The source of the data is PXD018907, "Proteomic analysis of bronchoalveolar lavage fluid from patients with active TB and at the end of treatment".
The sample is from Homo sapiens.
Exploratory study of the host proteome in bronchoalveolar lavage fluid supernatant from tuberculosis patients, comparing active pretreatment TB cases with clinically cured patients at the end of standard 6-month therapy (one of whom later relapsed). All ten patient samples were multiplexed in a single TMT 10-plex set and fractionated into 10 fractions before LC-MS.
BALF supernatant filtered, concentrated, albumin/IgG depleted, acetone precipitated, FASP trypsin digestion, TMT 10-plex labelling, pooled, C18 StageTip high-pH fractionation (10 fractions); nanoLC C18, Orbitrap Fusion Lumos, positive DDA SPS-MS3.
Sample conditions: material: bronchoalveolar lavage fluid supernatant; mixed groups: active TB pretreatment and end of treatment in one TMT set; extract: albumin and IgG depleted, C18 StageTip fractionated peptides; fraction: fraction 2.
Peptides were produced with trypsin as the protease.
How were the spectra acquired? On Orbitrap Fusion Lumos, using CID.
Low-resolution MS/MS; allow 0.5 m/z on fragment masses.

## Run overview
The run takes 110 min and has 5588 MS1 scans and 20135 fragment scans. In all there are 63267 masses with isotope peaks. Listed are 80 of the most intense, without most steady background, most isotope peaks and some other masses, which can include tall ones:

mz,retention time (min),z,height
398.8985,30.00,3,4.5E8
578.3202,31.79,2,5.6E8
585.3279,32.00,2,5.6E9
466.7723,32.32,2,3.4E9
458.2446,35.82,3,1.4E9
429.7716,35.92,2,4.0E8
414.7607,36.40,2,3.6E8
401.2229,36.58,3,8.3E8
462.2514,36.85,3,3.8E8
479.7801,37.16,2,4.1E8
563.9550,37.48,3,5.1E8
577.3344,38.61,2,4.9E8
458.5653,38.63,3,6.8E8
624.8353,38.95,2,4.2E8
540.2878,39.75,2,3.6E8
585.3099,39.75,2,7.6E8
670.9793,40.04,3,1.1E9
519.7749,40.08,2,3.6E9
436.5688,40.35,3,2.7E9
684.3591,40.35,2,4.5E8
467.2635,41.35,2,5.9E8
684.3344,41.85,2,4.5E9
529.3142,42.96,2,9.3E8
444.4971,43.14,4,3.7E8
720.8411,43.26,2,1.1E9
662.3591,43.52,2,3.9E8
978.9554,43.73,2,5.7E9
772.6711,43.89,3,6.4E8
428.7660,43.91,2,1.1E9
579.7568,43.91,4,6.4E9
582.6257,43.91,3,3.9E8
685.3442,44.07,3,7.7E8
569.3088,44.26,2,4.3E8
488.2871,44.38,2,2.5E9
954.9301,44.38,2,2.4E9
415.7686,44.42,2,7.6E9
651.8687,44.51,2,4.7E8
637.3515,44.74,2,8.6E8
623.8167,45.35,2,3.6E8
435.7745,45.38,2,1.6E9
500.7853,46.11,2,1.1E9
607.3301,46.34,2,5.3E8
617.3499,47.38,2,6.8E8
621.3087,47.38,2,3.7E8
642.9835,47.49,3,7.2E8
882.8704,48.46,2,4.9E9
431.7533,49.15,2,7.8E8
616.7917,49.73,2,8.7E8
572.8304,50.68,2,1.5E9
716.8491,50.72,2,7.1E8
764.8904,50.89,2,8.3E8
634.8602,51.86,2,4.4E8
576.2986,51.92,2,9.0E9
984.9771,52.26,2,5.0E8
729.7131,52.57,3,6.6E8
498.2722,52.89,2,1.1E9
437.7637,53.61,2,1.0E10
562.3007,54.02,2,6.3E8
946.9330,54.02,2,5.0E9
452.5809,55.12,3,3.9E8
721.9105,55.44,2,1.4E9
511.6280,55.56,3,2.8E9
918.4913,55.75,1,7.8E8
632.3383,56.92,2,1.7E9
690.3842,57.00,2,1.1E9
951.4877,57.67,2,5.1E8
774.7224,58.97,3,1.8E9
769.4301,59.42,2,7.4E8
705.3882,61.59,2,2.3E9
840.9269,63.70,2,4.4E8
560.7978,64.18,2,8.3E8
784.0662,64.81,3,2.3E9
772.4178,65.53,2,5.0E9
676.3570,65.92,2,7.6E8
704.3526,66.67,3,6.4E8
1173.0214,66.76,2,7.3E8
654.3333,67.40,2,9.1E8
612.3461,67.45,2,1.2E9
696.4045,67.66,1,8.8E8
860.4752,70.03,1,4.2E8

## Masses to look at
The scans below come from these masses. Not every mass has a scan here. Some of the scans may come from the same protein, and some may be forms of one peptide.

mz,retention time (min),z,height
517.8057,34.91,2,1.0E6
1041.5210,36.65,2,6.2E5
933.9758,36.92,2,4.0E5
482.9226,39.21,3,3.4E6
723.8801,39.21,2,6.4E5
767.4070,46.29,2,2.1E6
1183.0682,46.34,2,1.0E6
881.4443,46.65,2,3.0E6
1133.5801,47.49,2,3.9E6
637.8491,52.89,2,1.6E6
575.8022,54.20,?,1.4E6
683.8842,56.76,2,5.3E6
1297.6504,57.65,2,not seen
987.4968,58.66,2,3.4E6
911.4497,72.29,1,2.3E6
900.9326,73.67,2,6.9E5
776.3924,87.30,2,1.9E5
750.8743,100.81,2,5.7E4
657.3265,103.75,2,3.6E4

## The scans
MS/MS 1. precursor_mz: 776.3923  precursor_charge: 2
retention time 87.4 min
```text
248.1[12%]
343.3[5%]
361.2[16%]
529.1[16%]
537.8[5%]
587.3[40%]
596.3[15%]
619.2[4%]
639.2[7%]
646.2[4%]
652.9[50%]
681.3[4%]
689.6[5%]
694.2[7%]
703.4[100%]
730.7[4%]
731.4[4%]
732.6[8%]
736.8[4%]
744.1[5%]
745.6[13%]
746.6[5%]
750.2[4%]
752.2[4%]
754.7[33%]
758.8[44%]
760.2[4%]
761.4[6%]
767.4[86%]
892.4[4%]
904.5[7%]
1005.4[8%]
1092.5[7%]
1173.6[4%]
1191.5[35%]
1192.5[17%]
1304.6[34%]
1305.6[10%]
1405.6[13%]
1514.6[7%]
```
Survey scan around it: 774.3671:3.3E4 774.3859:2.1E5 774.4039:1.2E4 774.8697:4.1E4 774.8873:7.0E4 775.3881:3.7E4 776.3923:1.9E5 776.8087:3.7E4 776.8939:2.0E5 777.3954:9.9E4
Proposed peptide: [TMT6plex]-GMDLEETSVLTQ
ID confidence: 99%
Other contenders: nothing close
Source protein: Thymidine phosphorylase (TYMP, P19971)
Explained peaks: 248.1 [y2], 361.2 [y3], 646.2 [b4], 904.5 [b6], 1005.4 [b7], 1092.5 [b8], 1191.5 [b9], 1304.6 [b10], 1405.6 [b11], 343.3 [y3-18], 1173.6 [b9-18], 767.4 [parent-18^2], 1192.5 [b9 iso1], 1305.6 [b10 iso1]

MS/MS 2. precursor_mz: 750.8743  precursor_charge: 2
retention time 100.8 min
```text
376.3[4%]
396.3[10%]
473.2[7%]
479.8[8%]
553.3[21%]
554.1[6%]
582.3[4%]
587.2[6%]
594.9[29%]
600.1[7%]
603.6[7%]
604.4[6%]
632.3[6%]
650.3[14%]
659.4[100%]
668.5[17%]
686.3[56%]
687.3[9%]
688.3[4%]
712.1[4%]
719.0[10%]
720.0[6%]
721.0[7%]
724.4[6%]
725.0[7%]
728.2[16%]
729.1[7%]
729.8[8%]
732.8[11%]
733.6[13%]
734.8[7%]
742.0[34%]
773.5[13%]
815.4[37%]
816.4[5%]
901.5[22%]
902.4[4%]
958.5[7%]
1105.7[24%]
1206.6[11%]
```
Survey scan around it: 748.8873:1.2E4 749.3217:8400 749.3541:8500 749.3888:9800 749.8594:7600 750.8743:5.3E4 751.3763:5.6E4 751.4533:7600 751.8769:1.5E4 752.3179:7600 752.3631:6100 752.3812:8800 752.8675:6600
Proposed peptide: [TMT6plex]-EDLVSQGFTEF
ID confidence: 99%
Other contenders: nothing close
Source protein: Ubiquitin thioesterase OTUB1 (OTUB1, Q96FW1)
Explained peaks: 396.3 [y3], 600.1 [y5], 728.2 [y6], 815.4 [y7], 587.2 [b3], 686.3 [b4], 773.5 [b5], 901.5 [b6], 958.5 [b7], 1105.7 [b8], 1206.6 [b9], 582.3 [y5-18], 668.5 [b4-18], 742.0 [parent-18^2], 687.3 [b4 iso1], 729.1 [y6 iso1], 816.4 [y7 iso1], 902.4 [b6 iso1]

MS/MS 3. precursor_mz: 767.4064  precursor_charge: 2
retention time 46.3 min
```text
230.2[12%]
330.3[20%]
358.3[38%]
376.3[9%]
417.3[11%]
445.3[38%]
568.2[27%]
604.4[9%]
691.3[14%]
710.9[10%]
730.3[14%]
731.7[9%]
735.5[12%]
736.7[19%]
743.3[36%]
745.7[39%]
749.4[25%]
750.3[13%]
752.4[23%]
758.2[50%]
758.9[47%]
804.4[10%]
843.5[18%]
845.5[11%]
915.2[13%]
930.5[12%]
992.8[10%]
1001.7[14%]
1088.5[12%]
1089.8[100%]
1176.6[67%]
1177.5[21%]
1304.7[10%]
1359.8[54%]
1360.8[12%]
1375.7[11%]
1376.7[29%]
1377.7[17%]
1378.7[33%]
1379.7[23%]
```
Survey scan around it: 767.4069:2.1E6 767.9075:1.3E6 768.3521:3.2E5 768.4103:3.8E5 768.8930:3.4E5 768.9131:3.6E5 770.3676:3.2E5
Proposed peptide: [TMT6plex]-QSPSTLSASVGDR
ID confidence: 99%
Other contenders: nothing close
Source protein: Immunoglobulin kappa light chain (P0DOX7) (or a close relative)
Explained peaks: 604.4 [y6], 691.3 [y7], 804.4 [y8], 1089.8 [y11], 1176.6 [y12], 358.3 [b1], 445.3 [b2], 730.3 [b5], 843.5 [b6], 930.5 [b7], 1001.7 [b8], 1088.5 [b9], 1359.8 [b12], 330.3 [a1], 417.3 [a2], 758.2 [parent-18^2], 1177.5 [y12 iso1], 1360.8 [b12 iso1]

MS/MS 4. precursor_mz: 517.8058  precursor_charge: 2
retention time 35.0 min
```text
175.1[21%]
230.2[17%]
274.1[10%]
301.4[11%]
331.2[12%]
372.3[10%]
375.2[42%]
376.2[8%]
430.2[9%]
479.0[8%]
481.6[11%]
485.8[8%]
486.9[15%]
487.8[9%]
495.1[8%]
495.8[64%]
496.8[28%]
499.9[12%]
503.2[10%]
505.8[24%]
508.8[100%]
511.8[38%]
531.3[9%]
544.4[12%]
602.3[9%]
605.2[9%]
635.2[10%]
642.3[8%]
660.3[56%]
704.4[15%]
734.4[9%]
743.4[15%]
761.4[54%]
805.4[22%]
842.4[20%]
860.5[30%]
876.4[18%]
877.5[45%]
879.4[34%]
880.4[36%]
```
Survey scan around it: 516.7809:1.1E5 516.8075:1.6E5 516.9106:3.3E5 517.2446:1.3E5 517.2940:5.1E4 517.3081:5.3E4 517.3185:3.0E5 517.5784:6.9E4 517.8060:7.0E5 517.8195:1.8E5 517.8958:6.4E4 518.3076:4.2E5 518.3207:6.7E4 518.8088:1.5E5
Proposed peptide: [TMT6plex]-TVTETVR
ID confidence: 99%
Other contenders: nothing close
Source protein: Phospholipid-transporting ATPase ABCA3 (ABCA3, Q99758)
Explained peaks: 175.1 [y1], 274.1 [y2], 375.2 [y3], 605.2 [y5], 704.4 [y6], 331.2 [b1], 430.2 [b2], 531.3 [b3], 660.3 [b4], 761.4 [b5], 860.5 [b6], 642.3 [b4-18], 743.4 [b5-18], 842.4 [b6-18], 503.2 [a3], 508.8 [parent-18^2], 376.2 [y3 iso1]

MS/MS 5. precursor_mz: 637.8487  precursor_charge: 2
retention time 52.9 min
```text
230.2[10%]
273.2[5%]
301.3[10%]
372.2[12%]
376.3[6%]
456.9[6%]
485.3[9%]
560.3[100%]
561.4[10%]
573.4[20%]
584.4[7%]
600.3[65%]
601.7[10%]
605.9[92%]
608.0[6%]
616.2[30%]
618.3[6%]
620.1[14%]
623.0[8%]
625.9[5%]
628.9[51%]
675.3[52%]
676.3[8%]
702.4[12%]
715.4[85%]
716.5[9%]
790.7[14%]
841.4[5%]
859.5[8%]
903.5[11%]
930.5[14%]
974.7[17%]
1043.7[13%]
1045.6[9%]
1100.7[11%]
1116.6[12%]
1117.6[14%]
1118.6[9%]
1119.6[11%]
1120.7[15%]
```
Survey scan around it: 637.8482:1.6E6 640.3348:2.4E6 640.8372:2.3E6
Proposed peptide: [TMT6plex]-AALDDGSALGR
ID confidence: 99%
Other contenders: nothing close
Source protein: Thymidine phosphorylase (TYMP, P19971)
Explained peaks: 560.3 [y6], 675.3 [y7], 903.5 [y9], 974.7 [y10], 301.3 [b1], 372.2 [b2], 485.3 [b3], 600.3 [b4], 715.4 [b5], 859.5 [b7], 930.5 [b8], 1043.7 [b9], 1100.7 [b10], 841.4 [b7-18], 273.2 [a1], 628.9 [parent-18^2], 561.4 [y6 iso1], 676.3 [y7 iso1], 716.5 [b5 iso1]

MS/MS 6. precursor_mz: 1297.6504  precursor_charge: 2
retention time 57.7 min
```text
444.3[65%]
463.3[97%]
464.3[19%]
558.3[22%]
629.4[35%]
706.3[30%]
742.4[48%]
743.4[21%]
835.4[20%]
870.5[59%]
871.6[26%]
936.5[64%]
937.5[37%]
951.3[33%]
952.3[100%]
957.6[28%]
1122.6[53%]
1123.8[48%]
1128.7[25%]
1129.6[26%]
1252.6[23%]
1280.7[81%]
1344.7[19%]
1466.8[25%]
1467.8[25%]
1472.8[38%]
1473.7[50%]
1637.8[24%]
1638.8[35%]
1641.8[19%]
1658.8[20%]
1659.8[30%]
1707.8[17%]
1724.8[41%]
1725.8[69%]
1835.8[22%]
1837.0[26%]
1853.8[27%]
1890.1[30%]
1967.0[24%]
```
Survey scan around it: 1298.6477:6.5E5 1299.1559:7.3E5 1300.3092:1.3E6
Proposed peptide: [TMT6plex]-VDNALQSGNSQESVTEQDSK[TMT6plex]
ID confidence: 99%
Other contenders: nothing close
Source protein: Immunoglobulin kappa light chain (P0DOX7) (or a close relative)
Explained peaks: 463.3 [y2], 706.3 [y4], 835.4 [y5], 936.5 [y6], 1122.6 [y8], 1466.8 [y11], 1637.8 [y13], 1724.8 [y14], 444.3 [b2], 558.3 [b3], 629.4 [b4], 742.4 [b5], 870.5 [b6], 957.6 [b7], 1128.7 [b9], 1472.8 [b12], 1658.8 [b14], 1707.8 [y14-17], 1835.8 [y15-17], 1641.8 [b14-17], 464.3 [y2 iso1], 743.4 [b5 iso1], 871.6 [b6 iso1], 937.5 [y6 iso1], 1467.8 [y11 iso1], 1837.0 [y15-17 iso1]

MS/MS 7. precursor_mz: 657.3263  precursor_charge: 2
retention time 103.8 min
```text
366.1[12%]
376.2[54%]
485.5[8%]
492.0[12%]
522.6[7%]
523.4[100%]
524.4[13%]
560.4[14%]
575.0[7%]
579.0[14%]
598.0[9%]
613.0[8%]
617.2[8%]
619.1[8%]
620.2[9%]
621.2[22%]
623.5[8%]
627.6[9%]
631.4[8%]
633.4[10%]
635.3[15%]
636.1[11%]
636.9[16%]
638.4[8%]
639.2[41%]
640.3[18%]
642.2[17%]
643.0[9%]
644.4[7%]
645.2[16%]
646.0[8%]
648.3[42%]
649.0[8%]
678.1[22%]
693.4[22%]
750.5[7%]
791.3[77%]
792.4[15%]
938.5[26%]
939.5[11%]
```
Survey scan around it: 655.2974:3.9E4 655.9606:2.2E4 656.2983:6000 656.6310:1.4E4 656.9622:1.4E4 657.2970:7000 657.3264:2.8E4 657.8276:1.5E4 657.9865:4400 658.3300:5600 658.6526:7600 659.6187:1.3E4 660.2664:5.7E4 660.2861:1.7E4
Proposed peptide: [Acetyl]-MNGM[Oxidation]SVLM[Oxidation]K[TMT6plex]
ID confidence: 70%
Other contenders: [Acetyl]-M[Oxidation]NGMSVLM[Oxidation]K[TMT6plex] (30%)
Source protein: Isoform 3 of Xyloside xylosyltransferase 1 (XXYLT1, Q8NBI6-3)
Explained peaks, taking the likeliest candidate: 376.2 [y1], 523.4 [y2], 485.5 [y6^2], 492.0 [b4], 579.0 [b5], 678.1 [b6], 791.3 [b7], 938.5 [b8], 619.1 [y3-17], 648.3 [parent-18^2], 524.4 [y2 iso1], 792.4 [b7 iso1], 939.5 [b8 iso1]

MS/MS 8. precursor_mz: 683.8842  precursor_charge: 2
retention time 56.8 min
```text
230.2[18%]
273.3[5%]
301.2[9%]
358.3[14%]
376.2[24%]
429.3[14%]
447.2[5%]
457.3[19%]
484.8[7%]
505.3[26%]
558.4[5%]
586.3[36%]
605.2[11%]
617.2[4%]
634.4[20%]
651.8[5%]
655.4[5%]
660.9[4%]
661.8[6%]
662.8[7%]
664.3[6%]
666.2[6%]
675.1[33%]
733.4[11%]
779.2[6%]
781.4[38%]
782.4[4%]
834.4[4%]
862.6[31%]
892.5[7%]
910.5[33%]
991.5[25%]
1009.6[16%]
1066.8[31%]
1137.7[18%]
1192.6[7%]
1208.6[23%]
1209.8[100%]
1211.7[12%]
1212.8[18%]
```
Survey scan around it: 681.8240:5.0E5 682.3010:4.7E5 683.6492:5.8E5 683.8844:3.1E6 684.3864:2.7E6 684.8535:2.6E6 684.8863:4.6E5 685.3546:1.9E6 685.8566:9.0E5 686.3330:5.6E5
Proposed peptide: [TMT6plex]-AGVEFEEK[TMT6plex]
ID confidence: 99%
Other contenders: nothing close
Source protein: Glutathione S-transferase A1 (GSTA1, P08263) (or a close relative)
Explained peaks: 376.2 [y1], 505.3 [y2], 634.4 [y3], 781.4 [y4], 910.5 [y5], 1009.6 [y6], 1066.8 [y7], 301.2 [b1], 358.3 [b2], 457.3 [b3], 586.3 [b4], 733.4 [b5], 862.6 [b6], 991.5 [b7], 892.5 [y5-18], 273.3 [a1], 429.3 [a3], 558.4 [a4], 834.4 [a6], 675.1 [parent-18^2], 782.4 [y4 iso1]

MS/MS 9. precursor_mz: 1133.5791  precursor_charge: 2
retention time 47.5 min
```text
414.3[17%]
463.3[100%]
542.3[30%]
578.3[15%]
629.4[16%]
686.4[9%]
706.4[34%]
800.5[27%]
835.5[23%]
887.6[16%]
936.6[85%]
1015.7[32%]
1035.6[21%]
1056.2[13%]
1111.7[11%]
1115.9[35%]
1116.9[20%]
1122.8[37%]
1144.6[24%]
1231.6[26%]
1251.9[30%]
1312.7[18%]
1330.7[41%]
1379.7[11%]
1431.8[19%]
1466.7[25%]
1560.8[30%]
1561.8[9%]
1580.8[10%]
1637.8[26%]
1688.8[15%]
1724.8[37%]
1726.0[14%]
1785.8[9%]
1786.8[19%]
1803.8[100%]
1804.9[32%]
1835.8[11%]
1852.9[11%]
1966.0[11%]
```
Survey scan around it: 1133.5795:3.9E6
Compared with scan 6, the neutral mass is about 328.14 Da lighter. Recurring here: that scan's y2, y4, y5, y6, y8, y11, y13 and y14. Shifted by that mass: that scan's b5 to 414.3 (b2 here), b6 to 542.3 (b3 here), b7 to 629.4 (b4 here), b9 to 800.5 (b6 here), b12 to 1144.6 (b9 here).
Proposed peptide: [TMT6plex]-ALQSGNSQESVTEQDSK[TMT6plex]
ID confidence: 99%
Other contenders: nothing close
Source protein: Immunoglobulin kappa light chain (P0DOX7) (or a close relative)
Explained peaks: 463.3 [y2], 578.3 [y3], 706.4 [y4], 835.5 [y5], 936.6 [y6], 1035.6 [y7], 1122.8 [y8], 1379.7 [y10], 1466.7 [y11], 1580.8 [y12], 1637.8 [y13], 1724.8 [y14], 1852.9 [y15], 1966.0 [y16], 414.3 [b2], 542.3 [b3], 629.4 [b4], 686.4 [b5], 800.5 [b6], 887.6 [b7], 1015.7 [b8], 1144.6 [b9], 1231.6 [b10], 1330.7 [b11], 1431.8 [b12], 1560.8 [b13], 1688.8 [b14], 1803.8 [b15], 1835.8 [y15-17], 1312.7 [b11-18], 1785.8 [b15-18], 1786.8 [b15-17], 1561.8 [b13 iso1], 1804.9 [b15 iso1]

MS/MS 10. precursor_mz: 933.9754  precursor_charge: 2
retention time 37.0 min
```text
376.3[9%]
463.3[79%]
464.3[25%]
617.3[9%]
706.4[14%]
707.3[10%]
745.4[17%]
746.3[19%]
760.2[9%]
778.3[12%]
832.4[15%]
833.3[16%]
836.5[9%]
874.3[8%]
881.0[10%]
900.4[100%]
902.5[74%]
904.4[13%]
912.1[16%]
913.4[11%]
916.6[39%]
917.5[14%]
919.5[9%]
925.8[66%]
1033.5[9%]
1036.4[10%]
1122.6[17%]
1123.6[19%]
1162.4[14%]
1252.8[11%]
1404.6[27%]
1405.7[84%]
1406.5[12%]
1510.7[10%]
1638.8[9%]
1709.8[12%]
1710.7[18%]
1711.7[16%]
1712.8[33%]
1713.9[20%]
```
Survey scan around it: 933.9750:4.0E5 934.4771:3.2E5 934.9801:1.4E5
Against scan 9, the neutral mass is about 399.21 Da lighter. The peaks in common include scan 9's y2, y4 and y8. Shifted by that mass: that scan's b9 to 745.4 (b5 here), b10 to 832.4 (b6 here), b15 to 1404.6 (b11 here).
Proposed peptide: [TMT6plex]-GNSQESVTEQDSK[TMT6plex]
ID confidence: 85%
Other contenders: nothing close
Source protein: Immunoglobulin kappa light chain (P0DOX7) (or a close relative)
Explained peaks: 376.3 [y1], 463.3 [y2], 706.4 [y4], 1122.6 [y8], 745.4 [b5], 832.4 [b6], 1404.6 [b11], 919.5 [y6-17], 617.3 [y9-18^2], 913.4 [b7-18], 925.8 [parent-17^2], 464.3 [y2 iso1]

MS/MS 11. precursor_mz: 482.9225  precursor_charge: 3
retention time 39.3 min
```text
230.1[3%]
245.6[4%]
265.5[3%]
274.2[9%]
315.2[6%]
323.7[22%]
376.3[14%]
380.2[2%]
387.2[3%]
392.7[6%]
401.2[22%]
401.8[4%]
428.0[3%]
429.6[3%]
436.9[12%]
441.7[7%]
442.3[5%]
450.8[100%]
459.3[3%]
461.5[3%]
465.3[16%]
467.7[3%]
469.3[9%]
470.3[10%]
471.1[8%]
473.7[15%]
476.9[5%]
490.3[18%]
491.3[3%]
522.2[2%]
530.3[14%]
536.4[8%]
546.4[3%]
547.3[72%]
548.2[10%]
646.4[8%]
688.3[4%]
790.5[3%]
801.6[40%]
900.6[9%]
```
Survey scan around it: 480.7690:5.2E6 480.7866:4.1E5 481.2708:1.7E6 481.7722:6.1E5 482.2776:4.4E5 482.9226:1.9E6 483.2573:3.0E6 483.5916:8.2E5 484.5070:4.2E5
Proposed peptide: SHGQDYLVGNK[TMT6plex]
ID confidence: 99%
Other contenders: nothing close
Source protein: Glutathione S-transferase A1 (GSTA1, P08263) (or a close relative)
Explained peaks: 376.3 [y1], 490.3 [y2], 547.3 [y3], 274.2 [y3^2], 646.4 [y4], 323.7 [y4^2], 380.2 [y5^2], 688.3 [b6], 801.6 [b7], 401.2 [b7^2], 900.6 [b8], 450.8 [b8^2], 536.4 [b10^2], 530.3 [y3-17], 441.7 [b8-18^2], 470.3 [b9-18^2], 491.3 [y2 iso1], 548.2 [y3 iso1]

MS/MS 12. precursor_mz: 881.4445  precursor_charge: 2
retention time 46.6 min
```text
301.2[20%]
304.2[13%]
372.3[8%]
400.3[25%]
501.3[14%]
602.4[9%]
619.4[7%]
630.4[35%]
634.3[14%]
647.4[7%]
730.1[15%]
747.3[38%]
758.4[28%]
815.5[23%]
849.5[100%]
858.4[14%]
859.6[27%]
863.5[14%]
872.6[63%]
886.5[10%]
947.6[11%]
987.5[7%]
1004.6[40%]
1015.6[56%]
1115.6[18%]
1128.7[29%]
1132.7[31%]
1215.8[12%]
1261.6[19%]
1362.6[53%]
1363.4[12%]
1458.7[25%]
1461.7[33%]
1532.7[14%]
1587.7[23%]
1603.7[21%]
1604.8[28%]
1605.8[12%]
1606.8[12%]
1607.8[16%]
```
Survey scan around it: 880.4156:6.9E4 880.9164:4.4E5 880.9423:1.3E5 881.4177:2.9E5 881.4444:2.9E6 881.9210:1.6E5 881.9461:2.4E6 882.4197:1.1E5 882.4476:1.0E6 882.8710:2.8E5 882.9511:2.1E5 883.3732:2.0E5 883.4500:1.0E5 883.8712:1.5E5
Proposed peptide: [TMT6plex]-AVTEQGAELSNEER
ID confidence: 99%
Other contenders: nothing close
Source protein: 14-3-3 protein theta (YWHAQ, P27348)
Explained peaks: 304.2 [y2], 634.3 [y5], 747.3 [y6], 947.6 [y8], 1004.6 [y9], 1132.7 [y10], 1261.6 [y11], 1362.6 [y12], 1461.7 [y13], 301.2 [b1], 400.3 [b2], 501.3 [b3], 630.4 [b4], 758.4 [b5], 815.5 [b6], 886.5 [b7], 1015.6 [b8], 1128.7 [b9], 1458.7 [b12], 1587.7 [b13], 858.4 [y7-18], 372.3 [a2], 602.4 [a4], 872.6 [parent-18^2], 1363.4 [y12 iso1]

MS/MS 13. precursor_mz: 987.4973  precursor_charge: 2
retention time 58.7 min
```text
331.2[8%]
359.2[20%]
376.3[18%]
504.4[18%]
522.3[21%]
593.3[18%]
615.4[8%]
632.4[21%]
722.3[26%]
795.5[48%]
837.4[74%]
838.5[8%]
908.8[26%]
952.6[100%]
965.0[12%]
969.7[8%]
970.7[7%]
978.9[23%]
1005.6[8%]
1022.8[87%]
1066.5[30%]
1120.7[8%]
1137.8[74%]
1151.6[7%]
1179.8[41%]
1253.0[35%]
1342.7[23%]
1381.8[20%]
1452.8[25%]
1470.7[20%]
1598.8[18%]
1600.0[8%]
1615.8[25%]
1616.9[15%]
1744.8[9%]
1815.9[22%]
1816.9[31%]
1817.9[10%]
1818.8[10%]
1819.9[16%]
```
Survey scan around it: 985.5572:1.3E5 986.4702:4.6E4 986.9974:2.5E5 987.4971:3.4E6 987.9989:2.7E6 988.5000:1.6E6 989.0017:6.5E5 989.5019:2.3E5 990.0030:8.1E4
Proposed peptide: [TMT6plex]-EYAEDDNIYQQK[TMT6plex]
ID confidence: 99%
Other contenders: nothing close
Source protein: Ubiquitin thioesterase OTUB1 (OTUB1, Q96FW1)
Explained peaks: 376.3 [y1], 504.4 [y2], 632.4 [y3], 795.5 [y4], 1022.8 [y6], 1137.8 [y7], 1381.8 [y9], 1452.8 [y10], 1615.8 [y11], 359.2 [b1], 522.3 [b2], 593.3 [b3], 722.3 [b4], 837.4 [b5], 952.6 [b6], 1066.5 [b7], 1342.7 [b9], 1470.7 [b10], 1598.8 [b11], 615.4 [y3-17], 1005.6 [y6-17], 1120.7 [y7-17], 331.2 [a1], 1151.6 [a8], 838.5 [b5 iso1], 1616.9 [y11 iso1]

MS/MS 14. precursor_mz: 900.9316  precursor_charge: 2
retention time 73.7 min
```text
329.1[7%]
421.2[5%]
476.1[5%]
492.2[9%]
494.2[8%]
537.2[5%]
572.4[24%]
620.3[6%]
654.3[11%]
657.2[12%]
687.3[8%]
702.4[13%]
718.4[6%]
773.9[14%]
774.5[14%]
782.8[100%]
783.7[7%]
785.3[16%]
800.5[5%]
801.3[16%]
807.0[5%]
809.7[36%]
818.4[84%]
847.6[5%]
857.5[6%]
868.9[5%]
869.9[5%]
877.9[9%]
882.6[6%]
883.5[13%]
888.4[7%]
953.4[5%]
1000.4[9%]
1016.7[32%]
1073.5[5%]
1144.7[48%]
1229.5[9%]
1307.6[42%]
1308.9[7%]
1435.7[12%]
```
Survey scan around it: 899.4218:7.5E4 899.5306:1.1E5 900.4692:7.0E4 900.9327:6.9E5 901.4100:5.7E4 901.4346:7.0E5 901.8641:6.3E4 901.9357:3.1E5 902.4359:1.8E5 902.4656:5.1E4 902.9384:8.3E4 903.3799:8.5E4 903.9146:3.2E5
Proposed peptide: [TMT6plex]-QTIDNSQGAYQEAF
ID confidence: 99%
Other contenders: nothing close
Source protein: 14-3-3 protein theta (YWHAQ, P27348)
Explained peaks: 494.2 [y4], 657.2 [y5], 785.3 [y7], 1000.4 [y9], 1229.5 [y11], 572.4 [b3], 687.3 [b4], 801.3 [b5], 888.4 [b6], 1016.7 [b7], 1073.5 [b8], 1144.7 [b9], 1307.6 [b10], 1435.7 [b11], 476.1 [y4-18]

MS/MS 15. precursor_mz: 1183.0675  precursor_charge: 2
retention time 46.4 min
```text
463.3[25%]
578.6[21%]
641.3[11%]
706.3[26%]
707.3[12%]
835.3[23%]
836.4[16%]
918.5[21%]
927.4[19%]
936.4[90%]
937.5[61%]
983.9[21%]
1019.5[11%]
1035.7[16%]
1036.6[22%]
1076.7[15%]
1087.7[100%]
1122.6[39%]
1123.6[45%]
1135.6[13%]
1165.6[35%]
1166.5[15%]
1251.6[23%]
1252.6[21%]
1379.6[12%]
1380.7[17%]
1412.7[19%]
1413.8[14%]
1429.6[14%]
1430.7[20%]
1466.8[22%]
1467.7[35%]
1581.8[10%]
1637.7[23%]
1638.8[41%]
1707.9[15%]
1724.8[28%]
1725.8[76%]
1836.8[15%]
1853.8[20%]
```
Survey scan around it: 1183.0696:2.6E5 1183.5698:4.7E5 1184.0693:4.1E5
Compared with scan 6, this peptide measures about 229.17 Da lighter. The peaks in common include that scan's y2, y4, y5, y6, y8, y11, y13 and y14. Shifted by that mass: scan 6's b6 to 641.3, b14 to 1429.6.
Proposed peptide: VDNALQSGNSQESVTEQDSK[TMT6plex]
ID confidence: 99%
Other contenders: nothing close
Source protein: Immunoglobulin kappa light chain (P0DOX7) (or a close relative)
Explained peaks: 463.3 [y2], 706.3 [y4], 835.3 [y5], 936.4 [y6], 1035.7 [y7], 1122.6 [y8], 1251.6 [y9], 1379.6 [y10], 1466.8 [y11], 1637.7 [y13], 1724.8 [y14], 983.9 [y16^2], 1019.5 [y17^2], 641.3 [b6], 1429.6 [b14], 918.5 [y6-18], 707.3 [y4 iso1], 937.5 [y6 iso1], 1252.6 [y9 iso1]

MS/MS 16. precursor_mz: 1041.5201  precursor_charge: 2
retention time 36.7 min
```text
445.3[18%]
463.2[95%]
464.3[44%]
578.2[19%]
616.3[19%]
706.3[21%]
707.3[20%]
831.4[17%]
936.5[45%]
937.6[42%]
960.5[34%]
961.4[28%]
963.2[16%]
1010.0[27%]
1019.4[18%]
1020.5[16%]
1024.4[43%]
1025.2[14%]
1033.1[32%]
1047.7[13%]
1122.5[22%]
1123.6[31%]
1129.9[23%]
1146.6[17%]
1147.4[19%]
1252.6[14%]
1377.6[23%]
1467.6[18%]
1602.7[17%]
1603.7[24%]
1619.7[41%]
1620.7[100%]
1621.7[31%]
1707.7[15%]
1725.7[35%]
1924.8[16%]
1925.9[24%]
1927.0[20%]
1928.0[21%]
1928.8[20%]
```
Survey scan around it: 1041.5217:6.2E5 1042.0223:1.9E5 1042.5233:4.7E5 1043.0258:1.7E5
Relative to scan 9, this peptide measures about 184.12 Da lighter. Shared peaks include scan 9's y2, y3, y4, y6 and y8. Shifted by that mass: that scan's b6 to 616.3 (b4 here), b8 to 831.4 (b6 here), b9 to 960.5 (b7 here), b11 to 1146.6 (b9 here), b15 to 1619.7 (b13 here).
Proposed peptide: [TMT6plex]-QSGNSQESVTEQDSK[TMT6plex]
ID confidence: 99%
Other contenders: nothing close
Source protein: Immunoglobulin kappa light chain (P0DOX7) (or a close relative)
Explained peaks: 463.2 [y2], 578.2 [y3], 706.3 [y4], 936.5 [y6], 1122.5 [y8], 616.3 [b4], 831.4 [b6], 960.5 [b7], 1146.6 [b9], 1619.7 [b13], 1620.7 [y13-17], 1707.7 [y14-17], 1602.7 [b13-17], 1019.4 [a8], 445.3 [b2 or y2-18], 1621.7 [y13-17 iso1]

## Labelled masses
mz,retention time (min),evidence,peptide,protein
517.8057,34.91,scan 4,[TMT6plex]-TVTETVR,ABCA3
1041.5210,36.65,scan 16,[TMT6plex]-QSGNSQESVTEQDSK[TMT6plex],Immunoglobulin kappa light chain (P0DOX7) (or a close relative)
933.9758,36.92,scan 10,[TMT6plex]-GNSQESVTEQDSK[TMT6plex],Immunoglobulin kappa light chain (P0DOX7) (or a close relative)
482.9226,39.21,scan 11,SHGQDYLVGNK[TMT6plex],GSTA1 (or a close relative)
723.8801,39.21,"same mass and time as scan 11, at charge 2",SHGQDYLVGNK[TMT6plex],GSTA1 (or a close relative)
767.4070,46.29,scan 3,[TMT6plex]-QSPSTLSASVGDR,Immunoglobulin kappa light chain (P0DOX7) (or a close relative)
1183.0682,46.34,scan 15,VDNALQSGNSQESVTEQDSK[TMT6plex],Immunoglobulin kappa light chain (P0DOX7) (or a close relative)
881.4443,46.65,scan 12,[TMT6plex]-AVTEQGAELSNEER,YWHAQ
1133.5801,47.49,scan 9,[TMT6plex]-ALQSGNSQESVTEQDSK[TMT6plex],Immunoglobulin kappa light chain (P0DOX7) (or a close relative)
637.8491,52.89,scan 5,[TMT6plex]-AALDDGSALGR,TYMP
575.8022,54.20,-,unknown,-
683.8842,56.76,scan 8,[TMT6plex]-AGVEFEEK[TMT6plex],GSTA1 (or a close relative)
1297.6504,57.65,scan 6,[TMT6plex]-VDNALQSGNSQESVTEQDSK[TMT6plex],Immunoglobulin kappa light chain (P0DOX7) (or a close relative)
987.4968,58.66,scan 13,[TMT6plex]-EYAEDDNIYQQK[TMT6plex],OTUB1
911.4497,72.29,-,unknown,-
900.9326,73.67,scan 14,[TMT6plex]-QTIDNSQGAYQEAF,YWHAQ
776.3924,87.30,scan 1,[TMT6plex]-GMDLEETSVLTQ,TYMP
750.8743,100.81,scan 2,[TMT6plex]-EDLVSQGFTEF,OTUB1
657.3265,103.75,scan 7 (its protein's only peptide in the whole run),[Acetyl]-MNGM[Oxidation]SVLM[Oxidation]K[TMT6plex] (site uncertain),XXYLT1 (rests on one peptide)

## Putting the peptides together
- Scans 1 and 5: 2 peptides of Thymidine phosphorylase (TYMP, P19971). These scans cover residues 82-93 and 332-342 of its 482 residues.
- Scans 2 and 13: 2 peptides of Ubiquitin thioesterase OTUB1 (OTUB1, Q96FW1). These scans cover residues 60-71 and 123-133 of its 271 residues.
- Scans 3, 6, 9, 10, 15 and 16: 5 peptides of Immunoglobulin kappa light chain (P0DOX7). These scans cover residues 6-18 and 150-169 of its 214 residues. Each could also come from a close relative.
- Scans 8 and 11: 2 peptides of Glutathione S-transferase A1 (GSTA1, P08263). These scans cover residues 26-33 and 142-152 of its 222 residues. Each could also come from a close relative.
- Scans 12 and 14: 2 peptides of 14-3-3 protein theta (YWHAQ, P27348). These scans cover residues 28-41 and 140-153 of its 245 residues.